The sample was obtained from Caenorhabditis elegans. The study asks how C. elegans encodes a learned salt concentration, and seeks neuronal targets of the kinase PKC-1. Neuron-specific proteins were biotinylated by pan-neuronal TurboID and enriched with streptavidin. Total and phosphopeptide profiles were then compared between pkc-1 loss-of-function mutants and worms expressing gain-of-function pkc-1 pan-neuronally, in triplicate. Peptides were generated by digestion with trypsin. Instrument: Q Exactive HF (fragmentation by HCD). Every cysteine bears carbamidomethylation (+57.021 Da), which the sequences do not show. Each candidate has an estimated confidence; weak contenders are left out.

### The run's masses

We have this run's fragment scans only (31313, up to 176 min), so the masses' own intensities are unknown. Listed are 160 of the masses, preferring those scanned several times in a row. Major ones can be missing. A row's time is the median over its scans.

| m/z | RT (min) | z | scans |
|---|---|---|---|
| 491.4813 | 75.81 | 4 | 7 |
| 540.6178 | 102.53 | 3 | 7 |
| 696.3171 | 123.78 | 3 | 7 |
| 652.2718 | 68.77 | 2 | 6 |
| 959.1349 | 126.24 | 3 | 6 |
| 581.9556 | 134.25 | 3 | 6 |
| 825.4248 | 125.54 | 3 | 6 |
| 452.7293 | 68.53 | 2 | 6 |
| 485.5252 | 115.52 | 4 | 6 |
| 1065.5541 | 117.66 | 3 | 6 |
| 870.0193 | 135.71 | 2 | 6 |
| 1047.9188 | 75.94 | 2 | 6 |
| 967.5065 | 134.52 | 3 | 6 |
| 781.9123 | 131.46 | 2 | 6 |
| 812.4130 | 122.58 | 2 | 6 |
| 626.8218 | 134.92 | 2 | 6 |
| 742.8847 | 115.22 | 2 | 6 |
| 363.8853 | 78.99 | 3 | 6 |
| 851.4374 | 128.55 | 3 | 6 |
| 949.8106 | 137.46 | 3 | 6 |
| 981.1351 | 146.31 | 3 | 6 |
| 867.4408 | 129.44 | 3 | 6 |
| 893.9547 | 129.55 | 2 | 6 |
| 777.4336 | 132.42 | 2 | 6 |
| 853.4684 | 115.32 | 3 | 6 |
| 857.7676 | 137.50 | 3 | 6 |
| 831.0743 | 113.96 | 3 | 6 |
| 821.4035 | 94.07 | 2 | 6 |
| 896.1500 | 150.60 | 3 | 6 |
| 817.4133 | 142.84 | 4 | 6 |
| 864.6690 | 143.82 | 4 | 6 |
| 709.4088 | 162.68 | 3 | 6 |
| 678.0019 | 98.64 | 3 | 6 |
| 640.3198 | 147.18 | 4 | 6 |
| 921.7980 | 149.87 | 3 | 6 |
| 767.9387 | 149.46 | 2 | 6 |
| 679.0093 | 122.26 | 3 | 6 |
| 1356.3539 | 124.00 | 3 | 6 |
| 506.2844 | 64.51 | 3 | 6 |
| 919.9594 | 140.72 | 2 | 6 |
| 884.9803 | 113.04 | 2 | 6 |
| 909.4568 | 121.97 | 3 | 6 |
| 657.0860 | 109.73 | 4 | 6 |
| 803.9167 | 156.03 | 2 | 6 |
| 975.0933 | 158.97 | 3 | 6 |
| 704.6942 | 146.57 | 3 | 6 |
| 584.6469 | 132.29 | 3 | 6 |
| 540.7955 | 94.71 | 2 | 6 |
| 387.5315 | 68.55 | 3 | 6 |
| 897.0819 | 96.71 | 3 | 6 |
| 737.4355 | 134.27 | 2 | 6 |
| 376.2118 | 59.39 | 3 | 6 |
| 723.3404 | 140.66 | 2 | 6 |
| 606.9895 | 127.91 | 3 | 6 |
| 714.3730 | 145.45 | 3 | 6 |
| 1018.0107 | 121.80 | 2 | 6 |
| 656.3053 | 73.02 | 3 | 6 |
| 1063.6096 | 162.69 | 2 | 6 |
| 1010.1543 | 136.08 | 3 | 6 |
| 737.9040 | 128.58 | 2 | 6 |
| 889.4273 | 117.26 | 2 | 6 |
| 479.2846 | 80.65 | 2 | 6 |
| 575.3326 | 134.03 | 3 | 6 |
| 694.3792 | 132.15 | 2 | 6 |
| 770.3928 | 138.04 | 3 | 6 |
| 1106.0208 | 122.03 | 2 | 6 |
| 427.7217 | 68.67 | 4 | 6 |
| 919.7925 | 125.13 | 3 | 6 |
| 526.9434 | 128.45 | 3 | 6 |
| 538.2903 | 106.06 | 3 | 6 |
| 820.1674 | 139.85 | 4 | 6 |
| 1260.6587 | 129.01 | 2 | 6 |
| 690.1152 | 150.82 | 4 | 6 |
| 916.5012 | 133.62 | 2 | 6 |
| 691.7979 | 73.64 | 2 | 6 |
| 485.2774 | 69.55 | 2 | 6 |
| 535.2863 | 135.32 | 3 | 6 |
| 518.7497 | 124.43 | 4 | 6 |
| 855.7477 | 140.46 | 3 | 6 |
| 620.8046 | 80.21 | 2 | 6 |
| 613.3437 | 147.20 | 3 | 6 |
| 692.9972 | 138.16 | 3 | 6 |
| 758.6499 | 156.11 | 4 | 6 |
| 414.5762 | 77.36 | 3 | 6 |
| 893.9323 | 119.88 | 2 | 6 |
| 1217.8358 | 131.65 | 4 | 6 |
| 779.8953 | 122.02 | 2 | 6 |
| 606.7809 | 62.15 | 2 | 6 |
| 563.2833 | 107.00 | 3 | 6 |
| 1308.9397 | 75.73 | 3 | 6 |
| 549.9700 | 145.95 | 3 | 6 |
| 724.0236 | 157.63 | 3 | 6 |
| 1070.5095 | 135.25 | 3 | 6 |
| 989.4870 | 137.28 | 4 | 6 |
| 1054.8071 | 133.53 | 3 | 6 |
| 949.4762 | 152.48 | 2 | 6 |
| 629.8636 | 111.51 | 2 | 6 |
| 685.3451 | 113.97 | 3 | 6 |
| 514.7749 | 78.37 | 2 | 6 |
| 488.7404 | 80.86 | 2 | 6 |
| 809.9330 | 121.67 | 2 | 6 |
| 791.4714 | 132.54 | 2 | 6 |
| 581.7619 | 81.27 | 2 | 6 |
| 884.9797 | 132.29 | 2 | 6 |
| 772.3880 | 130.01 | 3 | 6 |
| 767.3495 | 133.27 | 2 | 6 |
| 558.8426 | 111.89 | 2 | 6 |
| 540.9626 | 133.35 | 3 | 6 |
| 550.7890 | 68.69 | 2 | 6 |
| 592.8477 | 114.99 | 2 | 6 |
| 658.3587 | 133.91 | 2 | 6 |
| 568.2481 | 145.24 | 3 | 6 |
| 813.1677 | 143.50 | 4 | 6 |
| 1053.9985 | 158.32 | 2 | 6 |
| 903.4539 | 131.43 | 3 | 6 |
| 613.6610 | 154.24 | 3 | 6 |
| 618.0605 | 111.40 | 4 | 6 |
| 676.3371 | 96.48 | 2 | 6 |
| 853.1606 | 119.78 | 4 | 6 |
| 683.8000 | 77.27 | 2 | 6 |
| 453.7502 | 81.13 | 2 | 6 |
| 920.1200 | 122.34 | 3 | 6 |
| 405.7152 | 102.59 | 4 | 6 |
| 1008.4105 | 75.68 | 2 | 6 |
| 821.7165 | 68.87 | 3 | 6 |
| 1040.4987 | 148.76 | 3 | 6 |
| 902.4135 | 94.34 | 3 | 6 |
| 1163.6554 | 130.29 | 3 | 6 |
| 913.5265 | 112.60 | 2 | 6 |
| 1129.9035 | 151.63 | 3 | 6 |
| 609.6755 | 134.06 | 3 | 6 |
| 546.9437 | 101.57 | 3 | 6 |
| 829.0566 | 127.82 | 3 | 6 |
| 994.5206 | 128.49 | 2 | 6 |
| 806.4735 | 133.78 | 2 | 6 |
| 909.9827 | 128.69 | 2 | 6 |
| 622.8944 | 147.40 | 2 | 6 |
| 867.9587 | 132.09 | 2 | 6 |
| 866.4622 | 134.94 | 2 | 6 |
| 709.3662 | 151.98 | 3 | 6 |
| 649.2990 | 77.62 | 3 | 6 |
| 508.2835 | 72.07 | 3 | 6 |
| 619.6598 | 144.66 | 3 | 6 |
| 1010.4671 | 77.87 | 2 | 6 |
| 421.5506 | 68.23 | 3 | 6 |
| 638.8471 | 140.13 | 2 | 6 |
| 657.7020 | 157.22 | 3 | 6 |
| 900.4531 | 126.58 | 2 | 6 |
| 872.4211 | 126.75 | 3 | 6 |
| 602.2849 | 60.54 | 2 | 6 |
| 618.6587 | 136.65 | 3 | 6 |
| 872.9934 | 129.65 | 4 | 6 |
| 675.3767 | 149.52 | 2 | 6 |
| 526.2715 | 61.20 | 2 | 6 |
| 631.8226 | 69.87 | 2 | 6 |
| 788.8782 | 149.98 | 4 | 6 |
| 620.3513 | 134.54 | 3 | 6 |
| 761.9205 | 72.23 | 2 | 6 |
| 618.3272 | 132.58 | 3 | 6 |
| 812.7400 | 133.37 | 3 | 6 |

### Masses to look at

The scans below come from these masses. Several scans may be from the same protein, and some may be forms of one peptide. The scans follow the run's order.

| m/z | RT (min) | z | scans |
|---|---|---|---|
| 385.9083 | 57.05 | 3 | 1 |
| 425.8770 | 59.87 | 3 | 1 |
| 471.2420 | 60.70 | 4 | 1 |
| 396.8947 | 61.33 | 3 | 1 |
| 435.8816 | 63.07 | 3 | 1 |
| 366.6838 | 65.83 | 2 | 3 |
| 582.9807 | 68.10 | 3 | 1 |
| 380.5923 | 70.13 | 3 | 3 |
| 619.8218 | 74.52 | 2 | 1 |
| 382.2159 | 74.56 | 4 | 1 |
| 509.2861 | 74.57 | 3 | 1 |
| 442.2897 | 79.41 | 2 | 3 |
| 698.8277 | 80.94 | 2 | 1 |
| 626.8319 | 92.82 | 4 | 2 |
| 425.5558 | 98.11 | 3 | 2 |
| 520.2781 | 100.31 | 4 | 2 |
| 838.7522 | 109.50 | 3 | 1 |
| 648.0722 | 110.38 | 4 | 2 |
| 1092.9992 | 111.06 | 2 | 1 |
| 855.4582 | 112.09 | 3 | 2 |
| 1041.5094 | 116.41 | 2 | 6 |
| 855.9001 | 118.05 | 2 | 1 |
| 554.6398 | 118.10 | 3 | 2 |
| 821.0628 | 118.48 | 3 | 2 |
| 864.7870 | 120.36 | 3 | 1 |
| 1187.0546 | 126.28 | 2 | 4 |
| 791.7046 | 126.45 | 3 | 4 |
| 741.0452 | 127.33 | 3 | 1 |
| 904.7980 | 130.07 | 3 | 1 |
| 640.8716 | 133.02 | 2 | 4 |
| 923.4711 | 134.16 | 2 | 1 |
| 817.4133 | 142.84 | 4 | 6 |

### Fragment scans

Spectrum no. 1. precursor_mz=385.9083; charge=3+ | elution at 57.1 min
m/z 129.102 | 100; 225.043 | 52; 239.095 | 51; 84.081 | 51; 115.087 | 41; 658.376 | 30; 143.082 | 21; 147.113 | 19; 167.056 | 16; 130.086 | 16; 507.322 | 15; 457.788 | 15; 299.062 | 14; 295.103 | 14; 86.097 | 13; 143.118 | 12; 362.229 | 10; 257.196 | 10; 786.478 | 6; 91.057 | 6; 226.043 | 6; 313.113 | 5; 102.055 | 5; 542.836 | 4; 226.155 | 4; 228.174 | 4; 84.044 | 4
ID: AAVKKPEATLK
Reliability: 99%
From: ATP synthase subunit epsilon, mitochondrial (hpo-18, O16298)
Fragment matches: 84.04 -> Imm-E-H2O; 84.08 -> Imm-K-NH3; 86.10 -> Imm-L/I; 102.06 -> Imm-E; 115.09 -> a2; 129.10 -> y1-H2O; 130.09 -> y1-NH3; 143.08 -> b2; 147.11 -> y1; 362.23 -> y10^3+; 457.79 -> y8^2+; 507.32 -> y9^2+; 542.84 -> y10^2+; 658.38 -> y6; 786.48 -> y7

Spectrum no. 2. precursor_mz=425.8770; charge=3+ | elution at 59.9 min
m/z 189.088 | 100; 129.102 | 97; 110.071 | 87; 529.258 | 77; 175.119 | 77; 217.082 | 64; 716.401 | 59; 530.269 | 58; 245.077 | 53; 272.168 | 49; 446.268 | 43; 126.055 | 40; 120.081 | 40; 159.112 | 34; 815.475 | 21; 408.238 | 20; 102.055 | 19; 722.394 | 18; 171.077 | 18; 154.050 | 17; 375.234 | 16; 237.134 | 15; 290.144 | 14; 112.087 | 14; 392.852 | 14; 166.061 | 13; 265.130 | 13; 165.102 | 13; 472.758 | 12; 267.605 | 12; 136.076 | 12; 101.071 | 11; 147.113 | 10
ID: SEDEVGQKIDR
Reliability: 99%
From: MICOS complex subunit Mic10 (F54A3.5, Q9N4K0)
Fragment matches: 101.07 -> Imm-Q; 102.06 -> Imm-E; 112.09 -> Imm-R-NH3; 175.12 -> y1; 189.09 -> a2; 217.08 -> b2; 290.14 -> y2; 408.24 -> y7^2+; 472.76 -> y8^2+; 530.27 -> y9^2+; 716.40 -> y6; 815.48 -> y7

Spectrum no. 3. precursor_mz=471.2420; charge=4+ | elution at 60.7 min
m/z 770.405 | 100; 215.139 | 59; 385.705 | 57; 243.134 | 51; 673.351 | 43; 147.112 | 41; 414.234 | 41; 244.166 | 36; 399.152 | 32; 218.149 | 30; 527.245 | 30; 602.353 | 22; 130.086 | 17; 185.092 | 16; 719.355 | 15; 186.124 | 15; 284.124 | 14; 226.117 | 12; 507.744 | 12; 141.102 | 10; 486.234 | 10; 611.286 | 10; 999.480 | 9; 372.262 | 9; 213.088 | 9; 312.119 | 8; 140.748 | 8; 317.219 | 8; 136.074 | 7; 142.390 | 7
ID: IEEAAKNENLPADDKPK
Reliability: 90%
From: Nuclear anchorage protein 1 (anc-1, Q9N4M4)
Fragment matches: 130.09 -> y1-NH3; 147.11 -> y1; 215.14 -> a2; 243.13 -> b2; 244.17 -> y2; 284.12 -> int(PAD); 372.26 -> y3; 385.71 -> y7^2+; 399.15 -> int(PADD); 486.23 -> int(KNEN); 527.25 -> int(PADDK); 673.35 -> y6; 770.41 -> y7; 999.48 -> b9

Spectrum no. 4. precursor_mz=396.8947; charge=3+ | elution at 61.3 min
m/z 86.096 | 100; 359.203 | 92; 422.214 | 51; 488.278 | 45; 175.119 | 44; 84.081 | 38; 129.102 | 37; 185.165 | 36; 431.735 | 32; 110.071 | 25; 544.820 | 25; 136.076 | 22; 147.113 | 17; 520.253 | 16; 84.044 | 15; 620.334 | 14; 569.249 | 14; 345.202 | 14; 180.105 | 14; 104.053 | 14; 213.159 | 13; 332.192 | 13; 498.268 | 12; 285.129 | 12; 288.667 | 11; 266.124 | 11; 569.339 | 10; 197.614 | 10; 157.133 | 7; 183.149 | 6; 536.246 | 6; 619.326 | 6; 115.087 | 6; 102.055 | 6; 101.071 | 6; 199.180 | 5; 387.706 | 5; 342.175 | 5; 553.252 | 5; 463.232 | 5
ID: KKYEAPIPSR
Reliability: 90%
From: Probable 26S proteasome regulatory subunit 4 (rpt-2, O16368)
Fragment matches: 84.04 -> Imm-E-H2O; 84.08 -> Imm-K-NH3; 86.10 -> Imm-L/I; 102.06 -> Imm-E; 129.10 -> b2^2+; 136.08 -> Imm-Y; 175.12 -> y1; 180.11 -> y3^2+; 342.18 -> y3-NH3; 359.20 -> y3; 569.34 -> y5; 620.33 -> b5

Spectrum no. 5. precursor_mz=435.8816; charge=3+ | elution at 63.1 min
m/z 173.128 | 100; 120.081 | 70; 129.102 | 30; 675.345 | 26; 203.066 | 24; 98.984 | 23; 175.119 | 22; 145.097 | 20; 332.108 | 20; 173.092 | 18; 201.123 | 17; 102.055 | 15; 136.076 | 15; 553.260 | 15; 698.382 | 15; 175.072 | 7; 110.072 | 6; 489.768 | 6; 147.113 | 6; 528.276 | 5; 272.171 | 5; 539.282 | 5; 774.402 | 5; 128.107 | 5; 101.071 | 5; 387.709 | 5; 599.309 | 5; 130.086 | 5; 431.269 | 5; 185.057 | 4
ID: SISDEVNEEKR
Reliability: 90%
From: Large ribosomal subunit protein bL21m (mrpl-21, Q6A575)
Fragment matches: 102.06 -> Imm-E; 173.13 -> a2; 175.12 -> y1; 201.12 -> b2; 332.11 -> int(SDE); 387.71 -> y6^2+; 553.26 -> y9^2+; 675.35 -> y5

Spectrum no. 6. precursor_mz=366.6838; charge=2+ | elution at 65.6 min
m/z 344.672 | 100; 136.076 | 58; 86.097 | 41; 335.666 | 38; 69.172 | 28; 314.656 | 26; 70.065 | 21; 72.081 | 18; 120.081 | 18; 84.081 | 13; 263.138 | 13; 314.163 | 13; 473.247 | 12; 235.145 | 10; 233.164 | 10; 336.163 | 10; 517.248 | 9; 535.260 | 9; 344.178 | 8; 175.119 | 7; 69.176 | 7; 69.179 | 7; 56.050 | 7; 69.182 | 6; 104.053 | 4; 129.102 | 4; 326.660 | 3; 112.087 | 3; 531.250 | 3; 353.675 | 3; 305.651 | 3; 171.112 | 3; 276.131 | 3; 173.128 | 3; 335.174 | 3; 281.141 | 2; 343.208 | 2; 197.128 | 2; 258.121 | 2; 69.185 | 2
ID: unknown

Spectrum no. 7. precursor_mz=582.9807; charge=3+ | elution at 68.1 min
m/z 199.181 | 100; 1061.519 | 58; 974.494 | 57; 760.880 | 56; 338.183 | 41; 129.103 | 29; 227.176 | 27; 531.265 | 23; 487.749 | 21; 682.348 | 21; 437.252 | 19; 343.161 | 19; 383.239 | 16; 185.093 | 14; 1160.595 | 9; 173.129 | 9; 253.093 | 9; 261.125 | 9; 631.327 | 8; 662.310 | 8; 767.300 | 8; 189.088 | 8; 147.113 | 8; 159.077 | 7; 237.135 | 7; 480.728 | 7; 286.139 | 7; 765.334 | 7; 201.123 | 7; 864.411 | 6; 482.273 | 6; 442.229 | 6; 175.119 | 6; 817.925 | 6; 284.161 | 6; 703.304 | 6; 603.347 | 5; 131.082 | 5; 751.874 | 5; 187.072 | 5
ID: LLSATTVSPSKQETER
Reliability: 90%
From: Dolichyl-diphosphooligosaccharide--protein glycosyltransferase subunit 1 (ribo-1, Q9GZH4)
Fragment matches: 131.08 -> int(SA-CO); 159.08 -> int(SA); 173.13 -> int(LS-CO); 175.12 -> y1; 185.09 -> int(SP); 199.18 -> a2; 201.12 -> int(LS); 227.18 -> b2; 284.16 -> int(VSP); 487.75 -> y8^2+; 531.27 -> y9^2+; 631.33 -> y11^2+; 662.31 -> y5; 751.87 -> y14-H2O^2+; 760.88 -> y14^2+; 974.49 -> y8; 1061.52 -> y9; 1160.60 -> y10

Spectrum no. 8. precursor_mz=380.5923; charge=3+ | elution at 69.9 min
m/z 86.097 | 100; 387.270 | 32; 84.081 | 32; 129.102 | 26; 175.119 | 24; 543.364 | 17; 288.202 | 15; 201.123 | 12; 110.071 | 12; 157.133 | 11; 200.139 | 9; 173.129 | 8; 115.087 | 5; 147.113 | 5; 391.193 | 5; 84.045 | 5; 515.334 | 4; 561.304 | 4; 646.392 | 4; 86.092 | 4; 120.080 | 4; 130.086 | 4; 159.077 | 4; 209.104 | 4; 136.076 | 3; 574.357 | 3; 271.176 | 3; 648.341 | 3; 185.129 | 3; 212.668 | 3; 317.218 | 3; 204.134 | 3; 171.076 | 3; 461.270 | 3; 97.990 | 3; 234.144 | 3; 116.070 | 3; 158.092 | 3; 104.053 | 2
ID: KKVLQGVVIR
Reliability: 99%
From: Large ribosomal subunit protein uL14 (rpl-23, P48158)
Fragment matches: 84.05 -> Imm-Q-NH3; 84.08 -> Imm-K-NH3; 86.10 -> Imm-L/I; 129.10 -> b2^2+; 158.09 -> y1-NH3; 175.12 -> y1; 271.18 -> y2-NH3; 288.20 -> y2; 387.27 -> y3; 543.36 -> y5

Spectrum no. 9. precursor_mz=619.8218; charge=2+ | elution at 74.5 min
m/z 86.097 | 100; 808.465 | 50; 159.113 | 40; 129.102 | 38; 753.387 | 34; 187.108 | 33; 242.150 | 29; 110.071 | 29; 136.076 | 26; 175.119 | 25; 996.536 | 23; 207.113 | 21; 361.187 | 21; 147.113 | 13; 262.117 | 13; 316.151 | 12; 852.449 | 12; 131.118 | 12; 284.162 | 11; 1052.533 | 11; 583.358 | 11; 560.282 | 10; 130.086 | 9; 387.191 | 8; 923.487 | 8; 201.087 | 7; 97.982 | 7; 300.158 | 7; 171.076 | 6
ID: SVEAVYTGGTVR
Reliability: 90%
From: U3 small nucleolar RNA-associated protein 13 C-terminal domain-containing protein (CELE_Y53C12B.1, O18215)
Fragment matches: 136.08 -> Imm-Y; 159.11 -> a2; 175.12 -> y1; 187.11 -> b2; 300.16 -> int(VEA); 316.15 -> b3; 387.19 -> b4; 753.39 -> y7; 852.45 -> y8; 923.49 -> y9; 1052.53 -> y10

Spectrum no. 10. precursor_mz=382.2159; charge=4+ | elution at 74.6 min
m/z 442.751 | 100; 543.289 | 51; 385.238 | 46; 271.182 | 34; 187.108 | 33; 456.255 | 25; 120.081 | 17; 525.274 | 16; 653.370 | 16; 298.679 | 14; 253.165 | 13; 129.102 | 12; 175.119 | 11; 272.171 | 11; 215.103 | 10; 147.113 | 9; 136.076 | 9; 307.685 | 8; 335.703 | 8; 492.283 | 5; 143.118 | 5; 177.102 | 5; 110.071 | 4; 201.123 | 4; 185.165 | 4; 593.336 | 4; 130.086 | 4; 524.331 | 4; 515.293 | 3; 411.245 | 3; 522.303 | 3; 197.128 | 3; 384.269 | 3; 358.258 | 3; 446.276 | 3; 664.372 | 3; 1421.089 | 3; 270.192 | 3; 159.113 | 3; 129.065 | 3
ID: IRADSVDVEIRPR
Reliability: 99%
From: Dolichyl-diphosphooligosaccharide--protein glycosyltransferase subunit 1 (ribo-1, Q9GZH4)
Fragment matches: 159.11 -> int(SV-CO); 175.12 -> y1; 187.11 -> int(SV); 215.10 -> int(VD); 253.17 -> b2-NH3; 270.19 -> b2; 271.18 -> y4^2+; 272.17 -> y2; 335.70 -> y5^2+; 385.24 -> y6^2+; 411.25 -> y3-NH3; 442.75 -> y7^2+; 456.26 -> b4; 492.28 -> y8^2+; 515.29 -> a5; 524.33 -> y4-NH3; 525.27 -> b5-H2O; 543.29 -> b5; 653.37 -> y5-NH3

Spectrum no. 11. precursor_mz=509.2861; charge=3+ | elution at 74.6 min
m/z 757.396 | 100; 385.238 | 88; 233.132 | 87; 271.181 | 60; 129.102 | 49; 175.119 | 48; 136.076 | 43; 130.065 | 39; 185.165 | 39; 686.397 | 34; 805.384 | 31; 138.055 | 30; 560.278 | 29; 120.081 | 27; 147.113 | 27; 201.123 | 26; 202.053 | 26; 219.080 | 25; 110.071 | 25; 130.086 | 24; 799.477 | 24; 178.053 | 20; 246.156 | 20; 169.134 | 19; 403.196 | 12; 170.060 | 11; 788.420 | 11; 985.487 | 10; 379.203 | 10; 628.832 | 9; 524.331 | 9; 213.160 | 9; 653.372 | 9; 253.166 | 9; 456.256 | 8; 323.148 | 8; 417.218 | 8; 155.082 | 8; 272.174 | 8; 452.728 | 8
The same neutral mass as scan 10, at another charge and at about the same time. Shared peaks include that scan's b4, y1, y2, y4^2+ and y6^2+.
ID: IRADSVDVEIRPR
Reliability: 99%
From: Dolichyl-diphosphooligosaccharide--protein glycosyltransferase subunit 1 (ribo-1, Q9GZH4)
Fragment matches: 175.12 -> y1; 253.17 -> b2-NH3; 271.18 -> y4^2+; 272.17 -> y2; 385.24 -> y6^2+; 456.26 -> b4; 524.33 -> y4-NH3; 628.83 -> y11^2+; 653.37 -> y5-NH3; 985.49 -> b9

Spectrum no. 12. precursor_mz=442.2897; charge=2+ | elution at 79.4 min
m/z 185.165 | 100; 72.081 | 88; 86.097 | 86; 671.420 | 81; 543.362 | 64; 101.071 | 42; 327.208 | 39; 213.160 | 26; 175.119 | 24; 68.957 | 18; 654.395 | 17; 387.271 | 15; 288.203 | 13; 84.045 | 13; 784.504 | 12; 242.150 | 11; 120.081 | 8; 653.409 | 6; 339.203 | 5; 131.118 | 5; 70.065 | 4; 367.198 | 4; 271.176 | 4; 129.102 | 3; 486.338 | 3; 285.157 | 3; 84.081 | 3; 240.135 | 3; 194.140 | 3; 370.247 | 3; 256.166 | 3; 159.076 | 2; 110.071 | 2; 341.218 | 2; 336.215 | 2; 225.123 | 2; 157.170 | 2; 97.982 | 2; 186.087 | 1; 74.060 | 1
Compared with scan 8, this peptide measures about 256.19 Da lighter. Shared peaks include that scan's y1, y2, y3 and y5.
ID: VLQGVVIR
Reliability: 99%
From: Large ribosomal subunit protein uL14 (rpl-23, P48158)
Fragment matches: 72.08 -> Imm-V; 84.05 -> Imm-Q-NH3; 86.10 -> Imm-L/I; 101.07 -> Imm-Q; 175.12 -> y1; 185.17 -> a2; 186.09 -> int(QG); 213.16 -> b2; 242.15 -> int(LQ); 256.17 -> int(GVV); 271.18 -> y2-NH3; 285.16 -> int(QGV); 288.20 -> y2; 336.22 -> y6^2+; 341.22 -> b3; 370.25 -> y3-NH3; 387.27 -> y3; 486.34 -> y4; 543.36 -> y5; 654.40 -> y6-NH3; 671.42 -> y6; 784.50 -> y7

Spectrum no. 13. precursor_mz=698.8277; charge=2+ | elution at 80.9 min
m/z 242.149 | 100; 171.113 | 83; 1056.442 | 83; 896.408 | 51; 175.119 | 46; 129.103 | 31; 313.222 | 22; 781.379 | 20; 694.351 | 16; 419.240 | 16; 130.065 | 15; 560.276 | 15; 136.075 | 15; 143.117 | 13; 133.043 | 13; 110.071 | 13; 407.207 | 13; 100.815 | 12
ID: LGAVCDSSSTPFR
Reliability: 99%
From: VWFA domain-containing protein (CELE_R193.2, Q9N5F6)
Fragment matches: 133.04 -> Imm-C(cam); 143.12 -> a2; 171.11 -> b2; 175.12 -> y1; 242.15 -> b3; 419.24 -> y3; 694.35 -> y6; 781.38 -> y7; 896.41 -> y8; 1056.44 -> y9

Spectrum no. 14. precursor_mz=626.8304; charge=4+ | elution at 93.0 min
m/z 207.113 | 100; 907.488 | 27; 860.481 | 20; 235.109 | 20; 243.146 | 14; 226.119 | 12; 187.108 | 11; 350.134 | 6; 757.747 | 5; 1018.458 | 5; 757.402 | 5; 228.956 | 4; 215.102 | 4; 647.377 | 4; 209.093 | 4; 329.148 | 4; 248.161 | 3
ID: SFDVNKPGSEVENLKGGVAGGTLTK
Reliability: 90%
From: protein-synthesizing GTPase (eif-2gamma, Q95XR0)
Fragment matches: 187.11 -> int(DV-CO); 207.11 -> a2; 215.10 -> int(DV); 235.11 -> b2; 243.15 -> int(NK); 248.16 -> y2; 329.15 -> int(DVN); 350.13 -> b3; 647.38 -> y7; 757.40 -> y23^3+; 860.48 -> y10; 907.49 -> y19^2+

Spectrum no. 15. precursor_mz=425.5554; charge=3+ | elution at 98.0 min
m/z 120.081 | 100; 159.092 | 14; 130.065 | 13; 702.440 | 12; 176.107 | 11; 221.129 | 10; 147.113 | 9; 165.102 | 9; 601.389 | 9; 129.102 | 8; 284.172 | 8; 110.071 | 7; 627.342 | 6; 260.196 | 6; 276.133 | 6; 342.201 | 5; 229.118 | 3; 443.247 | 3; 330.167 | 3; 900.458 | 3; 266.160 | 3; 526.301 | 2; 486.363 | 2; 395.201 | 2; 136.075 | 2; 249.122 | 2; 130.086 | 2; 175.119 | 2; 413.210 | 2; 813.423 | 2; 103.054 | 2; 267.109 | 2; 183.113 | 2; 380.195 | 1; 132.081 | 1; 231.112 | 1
ID: FQVSWTLEHK
Reliability: 99%
From: Translocon-associated protein subunit delta (trap-4, Q9U238)
Fragment matches: 110.07 -> Imm-H; 120.08 -> Imm-F; 129.10 -> y1-H2O; 130.09 -> y1-NH3; 147.11 -> y1; 159.09 -> Imm-W; 266.16 -> y2-H2O; 267.11 -> int(EH); 276.13 -> b2; 284.17 -> y2; 380.20 -> int(LEH); 395.20 -> y3-H2O; 413.21 -> y3; 526.30 -> y4; 627.34 -> y5; 813.42 -> y6; 900.46 -> y7

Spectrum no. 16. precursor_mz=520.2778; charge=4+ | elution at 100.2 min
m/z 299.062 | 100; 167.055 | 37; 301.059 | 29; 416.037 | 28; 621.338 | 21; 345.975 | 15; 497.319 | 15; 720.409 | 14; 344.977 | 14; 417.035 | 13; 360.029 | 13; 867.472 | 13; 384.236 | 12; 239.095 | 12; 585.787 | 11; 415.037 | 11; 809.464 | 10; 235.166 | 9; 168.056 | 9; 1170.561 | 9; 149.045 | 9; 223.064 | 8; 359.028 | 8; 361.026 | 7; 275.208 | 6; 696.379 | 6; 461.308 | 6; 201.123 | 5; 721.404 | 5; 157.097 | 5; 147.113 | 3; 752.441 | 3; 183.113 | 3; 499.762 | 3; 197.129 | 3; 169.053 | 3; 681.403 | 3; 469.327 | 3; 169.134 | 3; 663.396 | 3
ID: LNRLPSAGVGDMFVCSVKK
Reliability: 99%
From: Large ribosomal subunit protein uL14 (rpl-23, P48158)
Fragment matches: 147.11 -> y1; 275.21 -> y2; 384.24 -> b3; 461.31 -> y4; 469.33 -> a4; 497.32 -> b4; 499.76 -> y8^2+; 585.79 -> y10^2+; 621.34 -> y5; 663.40 -> b6-H2O; 681.40 -> b6; 720.41 -> y6; 752.44 -> b7; 809.46 -> b8; 867.47 -> y7; 1170.56 -> y10

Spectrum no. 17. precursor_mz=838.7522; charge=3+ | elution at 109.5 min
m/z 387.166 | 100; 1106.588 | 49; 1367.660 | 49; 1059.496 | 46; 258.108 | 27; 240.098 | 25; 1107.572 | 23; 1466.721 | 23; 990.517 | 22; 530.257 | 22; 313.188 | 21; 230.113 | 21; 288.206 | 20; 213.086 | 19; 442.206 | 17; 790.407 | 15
ID: EQFMATQVIVCTPEKYDVVTR
Reliability: 90%
From: U5 small nuclear ribonucleoprotein 200 kDa helicase (snrp-200, Q9U2G0)
Fragment matches: 230.11 -> a2; 240.10 -> b2-H2O; 258.11 -> b2; 387.17 -> b3-H2O; 790.41 -> y13^2+; 1106.59 -> y9; 1367.66 -> y11; 1466.72 -> y12

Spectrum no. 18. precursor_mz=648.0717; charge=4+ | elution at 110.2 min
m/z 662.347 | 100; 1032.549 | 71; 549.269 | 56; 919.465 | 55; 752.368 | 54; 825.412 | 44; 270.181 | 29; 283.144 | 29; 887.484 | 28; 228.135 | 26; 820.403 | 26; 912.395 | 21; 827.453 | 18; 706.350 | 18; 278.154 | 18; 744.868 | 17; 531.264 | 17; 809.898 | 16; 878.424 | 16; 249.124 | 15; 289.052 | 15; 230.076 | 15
ID: KDGTFIYFEDNAGVIVNNKGEMK
Reliability: 90%
From: Large ribosomal subunit protein uL14 (rpl-23, P48158)
Fragment matches: 228.14 -> int(AGV); 230.08 -> int(DN); 249.12 -> int(TF); 270.18 -> int(GVI); 278.15 -> y2; 283.14 -> b3-H2O; 531.26 -> b5-H2O; 549.27 -> b5; 662.35 -> b6; 706.35 -> y6; 744.87 -> y14^2+; 820.40 -> y7; 825.41 -> b7; 919.47 -> y8; 1032.55 -> y9

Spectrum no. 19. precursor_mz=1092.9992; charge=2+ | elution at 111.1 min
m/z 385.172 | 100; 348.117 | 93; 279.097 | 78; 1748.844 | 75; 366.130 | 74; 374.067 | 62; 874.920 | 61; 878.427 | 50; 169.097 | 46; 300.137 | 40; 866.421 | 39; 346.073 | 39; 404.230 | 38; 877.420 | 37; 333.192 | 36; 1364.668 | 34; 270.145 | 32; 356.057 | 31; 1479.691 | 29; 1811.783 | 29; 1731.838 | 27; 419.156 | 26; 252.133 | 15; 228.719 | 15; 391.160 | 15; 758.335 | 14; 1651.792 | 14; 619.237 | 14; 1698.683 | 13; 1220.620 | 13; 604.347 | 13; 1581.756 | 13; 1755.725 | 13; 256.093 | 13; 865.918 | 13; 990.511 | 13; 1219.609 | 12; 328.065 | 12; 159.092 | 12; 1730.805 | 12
ID: no reliable match

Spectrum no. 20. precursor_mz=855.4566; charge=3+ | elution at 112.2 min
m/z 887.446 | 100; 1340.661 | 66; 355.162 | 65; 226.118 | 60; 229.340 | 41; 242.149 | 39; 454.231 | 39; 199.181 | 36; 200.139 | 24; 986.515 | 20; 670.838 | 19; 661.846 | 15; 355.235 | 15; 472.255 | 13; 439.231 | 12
ID: LQLVSQQLQSVPQEVPASLDEQK
Reliability: 60%
From: Nuclear anchorage protein 1 (anc-1, Q9N4M4), if the peptide is right
Fragment matches: 226.12 -> int(PQ); 242.15 -> b2; 355.16 -> int(PQE); 355.24 -> b3; 454.23 -> int(VPQE); 670.84 -> y12^2+; 887.45 -> y8; 986.52 -> y9; 1340.66 -> y12

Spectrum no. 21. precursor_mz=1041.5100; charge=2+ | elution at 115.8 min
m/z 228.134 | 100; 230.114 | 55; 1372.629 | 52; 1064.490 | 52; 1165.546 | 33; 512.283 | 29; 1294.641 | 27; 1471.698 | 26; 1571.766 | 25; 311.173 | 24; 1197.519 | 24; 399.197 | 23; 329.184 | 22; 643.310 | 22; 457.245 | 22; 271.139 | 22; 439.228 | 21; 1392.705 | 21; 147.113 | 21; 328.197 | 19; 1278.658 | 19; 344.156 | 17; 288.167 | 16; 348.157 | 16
ID: unidentified

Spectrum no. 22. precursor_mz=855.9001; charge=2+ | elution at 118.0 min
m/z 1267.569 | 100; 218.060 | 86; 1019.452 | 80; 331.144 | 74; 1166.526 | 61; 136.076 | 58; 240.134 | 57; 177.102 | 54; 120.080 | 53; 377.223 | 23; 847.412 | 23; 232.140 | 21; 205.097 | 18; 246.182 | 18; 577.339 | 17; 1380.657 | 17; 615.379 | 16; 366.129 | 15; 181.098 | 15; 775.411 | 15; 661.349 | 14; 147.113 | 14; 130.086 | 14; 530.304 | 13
ID: GCLLTFGDGEMGQLGR
Reliability: 99%
From: Regulator of chromosome condensation (ran-3, Q18211)
Fragment matches: 120.08 -> Imm-F; 177.10 -> int(FG-CO); 205.10 -> int(FG); 218.06 -> b2; 232.14 -> y2; 331.14 -> b3; 530.30 -> y5; 661.35 -> y6; 847.41 -> y8; 1019.45 -> y10; 1166.53 -> y11; 1267.57 -> y12; 1380.66 -> y13

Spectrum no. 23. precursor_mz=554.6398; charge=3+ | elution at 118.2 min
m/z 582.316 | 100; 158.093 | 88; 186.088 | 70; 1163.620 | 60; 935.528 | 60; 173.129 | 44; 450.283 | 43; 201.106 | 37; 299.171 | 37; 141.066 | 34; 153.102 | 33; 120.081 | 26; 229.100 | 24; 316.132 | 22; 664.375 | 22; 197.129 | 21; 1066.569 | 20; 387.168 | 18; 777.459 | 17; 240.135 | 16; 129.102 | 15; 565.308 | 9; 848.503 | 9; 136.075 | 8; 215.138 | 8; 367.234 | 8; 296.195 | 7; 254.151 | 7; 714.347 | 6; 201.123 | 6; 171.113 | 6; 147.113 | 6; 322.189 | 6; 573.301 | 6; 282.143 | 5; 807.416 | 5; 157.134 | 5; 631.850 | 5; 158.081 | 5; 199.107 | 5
ID: NAITVPMSALVDFRK
Reliability: 99%
From: Transcriptional activator plp-1 (plp-1, Q94230)
Fragment matches: 120.08 -> Imm-F; 129.10 -> y1-H2O; 147.11 -> y1; 158.09 -> a2; 173.13 -> int(TV-CO); 186.09 -> b2; 197.13 -> int(VP); 201.11 -> int(PM-CO); 201.12 -> int(TV); 215.14 -> int(IT); 229.10 -> int(PM); 282.14 -> b3-NH3; 299.17 -> b3; 316.13 -> int(PMS); 387.17 -> int(PMSA); 450.28 -> y3; 565.31 -> y4; 582.32 -> y10^2+; 631.85 -> y11^2+; 664.38 -> y5; 777.46 -> y6; 848.50 -> y7; 935.53 -> y8; 1066.57 -> y9; 1163.62 -> y10

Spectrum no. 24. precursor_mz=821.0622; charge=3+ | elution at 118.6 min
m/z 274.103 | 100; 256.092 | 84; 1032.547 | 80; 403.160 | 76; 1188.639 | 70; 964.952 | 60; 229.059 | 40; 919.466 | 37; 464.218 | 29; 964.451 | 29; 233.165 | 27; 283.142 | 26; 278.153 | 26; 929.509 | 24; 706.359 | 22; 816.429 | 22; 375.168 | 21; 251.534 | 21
Relative to scan 18, this peptide measures about 128.09 Da lighter. Recurring here: that scan's y2, y6, y8 and y9.
ID: DGTFIYFEDNAGVIVNNKGEMK
Reliability: 90%
From: Large ribosomal subunit protein uL14 (rpl-23, P48158)
Fragment matches: 256.09 -> b3-H2O; 274.10 -> b3; 278.15 -> y2; 403.16 -> b4-H2O; 464.22 -> y4; 706.36 -> y6; 919.47 -> y8; 1032.55 -> y9; 1188.64 -> y11

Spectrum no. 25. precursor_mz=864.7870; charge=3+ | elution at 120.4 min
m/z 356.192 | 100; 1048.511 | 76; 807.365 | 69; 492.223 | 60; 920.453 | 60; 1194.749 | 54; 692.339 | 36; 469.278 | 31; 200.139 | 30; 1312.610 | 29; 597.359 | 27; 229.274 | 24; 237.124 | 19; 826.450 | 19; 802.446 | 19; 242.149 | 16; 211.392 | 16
ID: unknown

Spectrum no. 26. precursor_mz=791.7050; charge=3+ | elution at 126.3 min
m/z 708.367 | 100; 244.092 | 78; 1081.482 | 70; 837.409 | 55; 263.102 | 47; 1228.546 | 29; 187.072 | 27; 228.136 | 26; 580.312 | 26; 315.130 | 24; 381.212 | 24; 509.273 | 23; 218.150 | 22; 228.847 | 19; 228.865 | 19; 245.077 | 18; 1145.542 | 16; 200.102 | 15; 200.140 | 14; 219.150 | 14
ID: DAGAQTFNINIFDEEGAAQYAK
Reliability: 99%
From: Translocon-associated protein subunit delta (trap-4, Q9U238)
Fragment matches: 187.07 -> b2; 200.10 -> int(AQ); 200.14 -> y2-H2O; 218.15 -> y2; 228.14 -> int(NI); 244.09 -> b3; 245.08 -> int(DE); 263.10 -> int(FD); 315.13 -> b4; 381.21 -> y3; 509.27 -> y4; 580.31 -> y5; 708.37 -> y7; 837.41 -> y8; 1081.48 -> y10; 1228.55 -> y11

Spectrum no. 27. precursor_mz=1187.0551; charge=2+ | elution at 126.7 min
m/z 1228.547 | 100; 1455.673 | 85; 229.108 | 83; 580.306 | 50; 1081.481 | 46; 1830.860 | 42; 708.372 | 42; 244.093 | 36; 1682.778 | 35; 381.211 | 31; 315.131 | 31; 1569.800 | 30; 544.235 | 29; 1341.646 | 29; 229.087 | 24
Same neutral mass as scan 26, in a different charge state and at about the same time. The peaks in common include scan 26's b3, b4, y3, y5, y7, y10 and y11.
ID: DAGAQTFNINIFDEEGAAQYAK
Reliability: 99%
From: Translocon-associated protein subunit delta (trap-4, Q9U238)
Fragment matches: 244.09 -> b3; 315.13 -> b4; 381.21 -> y3; 544.24 -> b6; 580.31 -> y5; 708.37 -> y7; 1081.48 -> y10; 1228.55 -> y11; 1341.65 -> y12; 1455.67 -> y13; 1682.78 -> y15

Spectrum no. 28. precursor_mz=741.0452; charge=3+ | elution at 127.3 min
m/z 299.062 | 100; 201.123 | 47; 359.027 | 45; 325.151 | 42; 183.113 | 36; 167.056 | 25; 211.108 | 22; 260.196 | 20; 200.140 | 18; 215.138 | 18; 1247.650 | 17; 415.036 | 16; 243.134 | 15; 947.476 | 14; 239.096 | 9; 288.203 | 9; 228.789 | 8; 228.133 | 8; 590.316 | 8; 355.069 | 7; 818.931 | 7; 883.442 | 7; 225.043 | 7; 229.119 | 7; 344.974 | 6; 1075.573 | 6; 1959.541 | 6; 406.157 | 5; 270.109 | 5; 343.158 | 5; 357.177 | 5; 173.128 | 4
ID: EVNLEEFITAKDELSGADIK
Reliability: 90%
From: Probable 26S proteasome regulatory subunit 4 (rpt-2, O16368)
Fragment matches: 201.12 -> a2; 211.11 -> b2-H2O; 229.12 -> b2; 260.20 -> y2; 325.15 -> b3-H2O; 343.16 -> b3; 357.18 -> int(NLE); 590.32 -> y6; 818.93 -> y15^2+; 883.44 -> y16^2+; 947.48 -> y9; 1075.57 -> y10; 1247.65 -> y12

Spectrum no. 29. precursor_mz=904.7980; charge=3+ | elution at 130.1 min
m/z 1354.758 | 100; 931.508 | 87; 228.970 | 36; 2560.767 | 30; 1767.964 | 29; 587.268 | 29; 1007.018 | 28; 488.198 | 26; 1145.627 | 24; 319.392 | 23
ID: VSDGDLINMEGNLPLNVGDEIKLEK
Reliability: 60%
From: Large ribosomal subunit protein bL21m (mrpl-21, Q6A575), if the peptide is right
Fragment matches: 587.27 -> b6; 931.51 -> y8; 1007.02 -> y18^2+; 1354.76 -> y12; 1767.96 -> y16

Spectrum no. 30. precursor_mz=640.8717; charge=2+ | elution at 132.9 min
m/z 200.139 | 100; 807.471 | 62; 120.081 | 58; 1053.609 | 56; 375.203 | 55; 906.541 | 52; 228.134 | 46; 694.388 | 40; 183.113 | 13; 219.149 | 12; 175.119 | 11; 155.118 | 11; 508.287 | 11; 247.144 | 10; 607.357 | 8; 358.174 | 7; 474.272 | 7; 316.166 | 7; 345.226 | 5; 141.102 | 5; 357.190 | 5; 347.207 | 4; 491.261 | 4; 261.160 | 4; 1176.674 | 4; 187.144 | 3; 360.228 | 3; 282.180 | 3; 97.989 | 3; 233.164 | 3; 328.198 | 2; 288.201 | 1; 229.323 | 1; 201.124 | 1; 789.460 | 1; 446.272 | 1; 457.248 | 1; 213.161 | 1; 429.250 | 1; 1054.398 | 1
ID: NLFVISVYGIR
Reliability: 99%
From: Large ribosomal subunit protein uL14 (rpl-23, P48158)
Fragment matches: 120.08 -> Imm-F; 175.12 -> y1; 183.11 -> int(IS-H2O); 200.14 -> a2; 201.12 -> int(IS); 213.16 -> int(VI); 219.15 -> int(FV-CO); 228.13 -> b2; 233.16 -> int(LF-CO); 247.14 -> int(FV); 261.16 -> int(LF); 288.20 -> y2; 328.20 -> y3-NH3; 345.23 -> y3; 347.21 -> a3; 357.19 -> b3-H2O; 358.17 -> b3-NH3; 360.23 -> int(LFV); 375.20 -> b3; 457.25 -> b4-NH3; 474.27 -> b4; 491.26 -> y4-NH3; 508.29 -> y4; 607.36 -> y5; 694.39 -> y6; 789.46 -> y7-H2O; 807.47 -> y7; 906.54 -> y8; 1053.61 -> y9

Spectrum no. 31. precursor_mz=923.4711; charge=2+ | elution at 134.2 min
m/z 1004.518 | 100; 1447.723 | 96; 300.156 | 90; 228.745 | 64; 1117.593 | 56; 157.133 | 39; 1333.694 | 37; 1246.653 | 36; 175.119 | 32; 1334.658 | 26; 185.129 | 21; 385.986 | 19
ID: AIDVNSEINCITEVIR
Reliability: 99%
From: Monoglyceride lipase faah-4 (faah-4, Q9U217)
Fragment matches: 157.13 -> a2; 175.12 -> y1; 185.13 -> b2; 300.16 -> b3; 1004.52 -> y8; 1246.65 -> y10; 1447.72 -> y12

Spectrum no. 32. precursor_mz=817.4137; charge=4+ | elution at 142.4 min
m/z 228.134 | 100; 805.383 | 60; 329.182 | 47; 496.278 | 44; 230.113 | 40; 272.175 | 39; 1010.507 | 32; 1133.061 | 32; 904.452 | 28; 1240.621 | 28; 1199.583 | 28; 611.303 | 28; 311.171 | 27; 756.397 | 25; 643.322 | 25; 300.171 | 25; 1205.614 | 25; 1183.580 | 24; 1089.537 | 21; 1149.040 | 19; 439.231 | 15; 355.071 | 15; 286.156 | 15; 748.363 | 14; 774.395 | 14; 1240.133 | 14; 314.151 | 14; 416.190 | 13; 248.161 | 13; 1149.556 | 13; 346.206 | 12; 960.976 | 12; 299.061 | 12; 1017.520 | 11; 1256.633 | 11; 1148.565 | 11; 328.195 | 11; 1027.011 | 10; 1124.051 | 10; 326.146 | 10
ID: none found

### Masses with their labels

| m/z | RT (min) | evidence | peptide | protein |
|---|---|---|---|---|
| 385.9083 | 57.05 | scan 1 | AAVKKPEATLK | hpo-18 |
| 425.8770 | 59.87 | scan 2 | SEDEVGQKIDR | F54A3.5 |
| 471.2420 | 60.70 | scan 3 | IEEAAKNENLPADDKPK | anc-1 |
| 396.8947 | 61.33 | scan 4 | KKYEAPIPSR | rpt-2 |
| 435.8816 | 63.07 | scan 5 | SISDEVNEEKR | mrpl-21 |
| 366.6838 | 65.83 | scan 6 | not assigned | - |
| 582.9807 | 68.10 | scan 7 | LLSATTVSPSKQETER | ribo-1 |
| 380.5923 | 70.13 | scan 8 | KKVLQGVVIR | rpl-23 |
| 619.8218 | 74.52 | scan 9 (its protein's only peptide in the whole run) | SVEAVYTGGTVR | U3 small nucleolar RNA-associated protein 13 C-terminal domain-containing protein (O18215) (rests on one peptide) |
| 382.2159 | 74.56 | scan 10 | IRADSVDVEIRPR | ribo-1 |
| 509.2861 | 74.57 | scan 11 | IRADSVDVEIRPR | ribo-1 |
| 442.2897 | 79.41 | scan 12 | VLQGVVIR | rpl-23 |
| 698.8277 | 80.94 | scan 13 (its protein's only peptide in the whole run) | LGAVCDSSSTPFR | VWFA domain-containing protein (Q9N5F6) (rests on one peptide) |
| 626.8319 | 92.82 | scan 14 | SFDVNKPGSEVENLKGGVAGGTLTK | eif-2gamma |
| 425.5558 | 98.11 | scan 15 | FQVSWTLEHK | trap-4 |
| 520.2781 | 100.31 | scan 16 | LNRLPSAGVGDMFVCSVKK | rpl-23 |
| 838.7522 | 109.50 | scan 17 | EQFMATQVIVCTPEKYDVVTR | snrp-200 |
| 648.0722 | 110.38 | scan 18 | KDGTFIYFEDNAGVIVNNKGEMK | rpl-23 |
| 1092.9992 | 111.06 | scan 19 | not assigned | - |
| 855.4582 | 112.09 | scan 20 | LQLVSQQLQSVPQEVPASLDEQK (uncertain) | anc-1, if the peptide is right |
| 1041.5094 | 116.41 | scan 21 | not assigned | - |
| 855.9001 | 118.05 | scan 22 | GCLLTFGDGEMGQLGR | ran-3 |
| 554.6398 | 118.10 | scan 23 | NAITVPMSALVDFRK | plp-1 |
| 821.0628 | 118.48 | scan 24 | DGTFIYFEDNAGVIVNNKGEMK | rpl-23 |
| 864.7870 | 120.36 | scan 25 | not assigned | - |
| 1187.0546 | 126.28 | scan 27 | DAGAQTFNINIFDEEGAAQYAK | trap-4 |
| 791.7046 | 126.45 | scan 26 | DAGAQTFNINIFDEEGAAQYAK | trap-4 |
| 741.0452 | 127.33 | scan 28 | EVNLEEFITAKDELSGADIK | rpt-2 |
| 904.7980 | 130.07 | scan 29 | VSDGDLINMEGNLPLNVGDEIKLEK (uncertain) | mrpl-21, if the peptide is right |
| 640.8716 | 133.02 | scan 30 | NLFVISVYGIR | rpl-23 |
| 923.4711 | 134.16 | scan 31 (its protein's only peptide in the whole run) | AIDVNSEINCITEVIR | faah-4 (rests on one peptide) |
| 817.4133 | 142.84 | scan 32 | not assigned | - |

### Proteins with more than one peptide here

- Scans 4 and 28: 2 peptides of Probable 26S proteasome regulatory subunit 4 (rpt-2, O16368). These scans cover residues 26-35 and 380-399 of its 443 residues.
- Scans 7, 10 and 11: 2 peptides of Dolichyl-diphosphooligosaccharide--protein glycosyltransferase subunit 1 (ribo-1, Q9GZH4). These scans cover residues 164-179 and 290-302 of its 586 residues.
- Scans 8, 12, 16, 18, 24 and 30: 6 peptides of Large ribosomal subunit protein uL14 (rpl-23, P48158). These scans cover residues 36-46, 49-67, 74-83 and 91-113 of its 140 residues.
- Scans 15, 26 and 27: 2 peptides of Translocon-associated protein subunit delta (trap-4, Q9U238). These scans cover residues 79-110 of its 159 residues.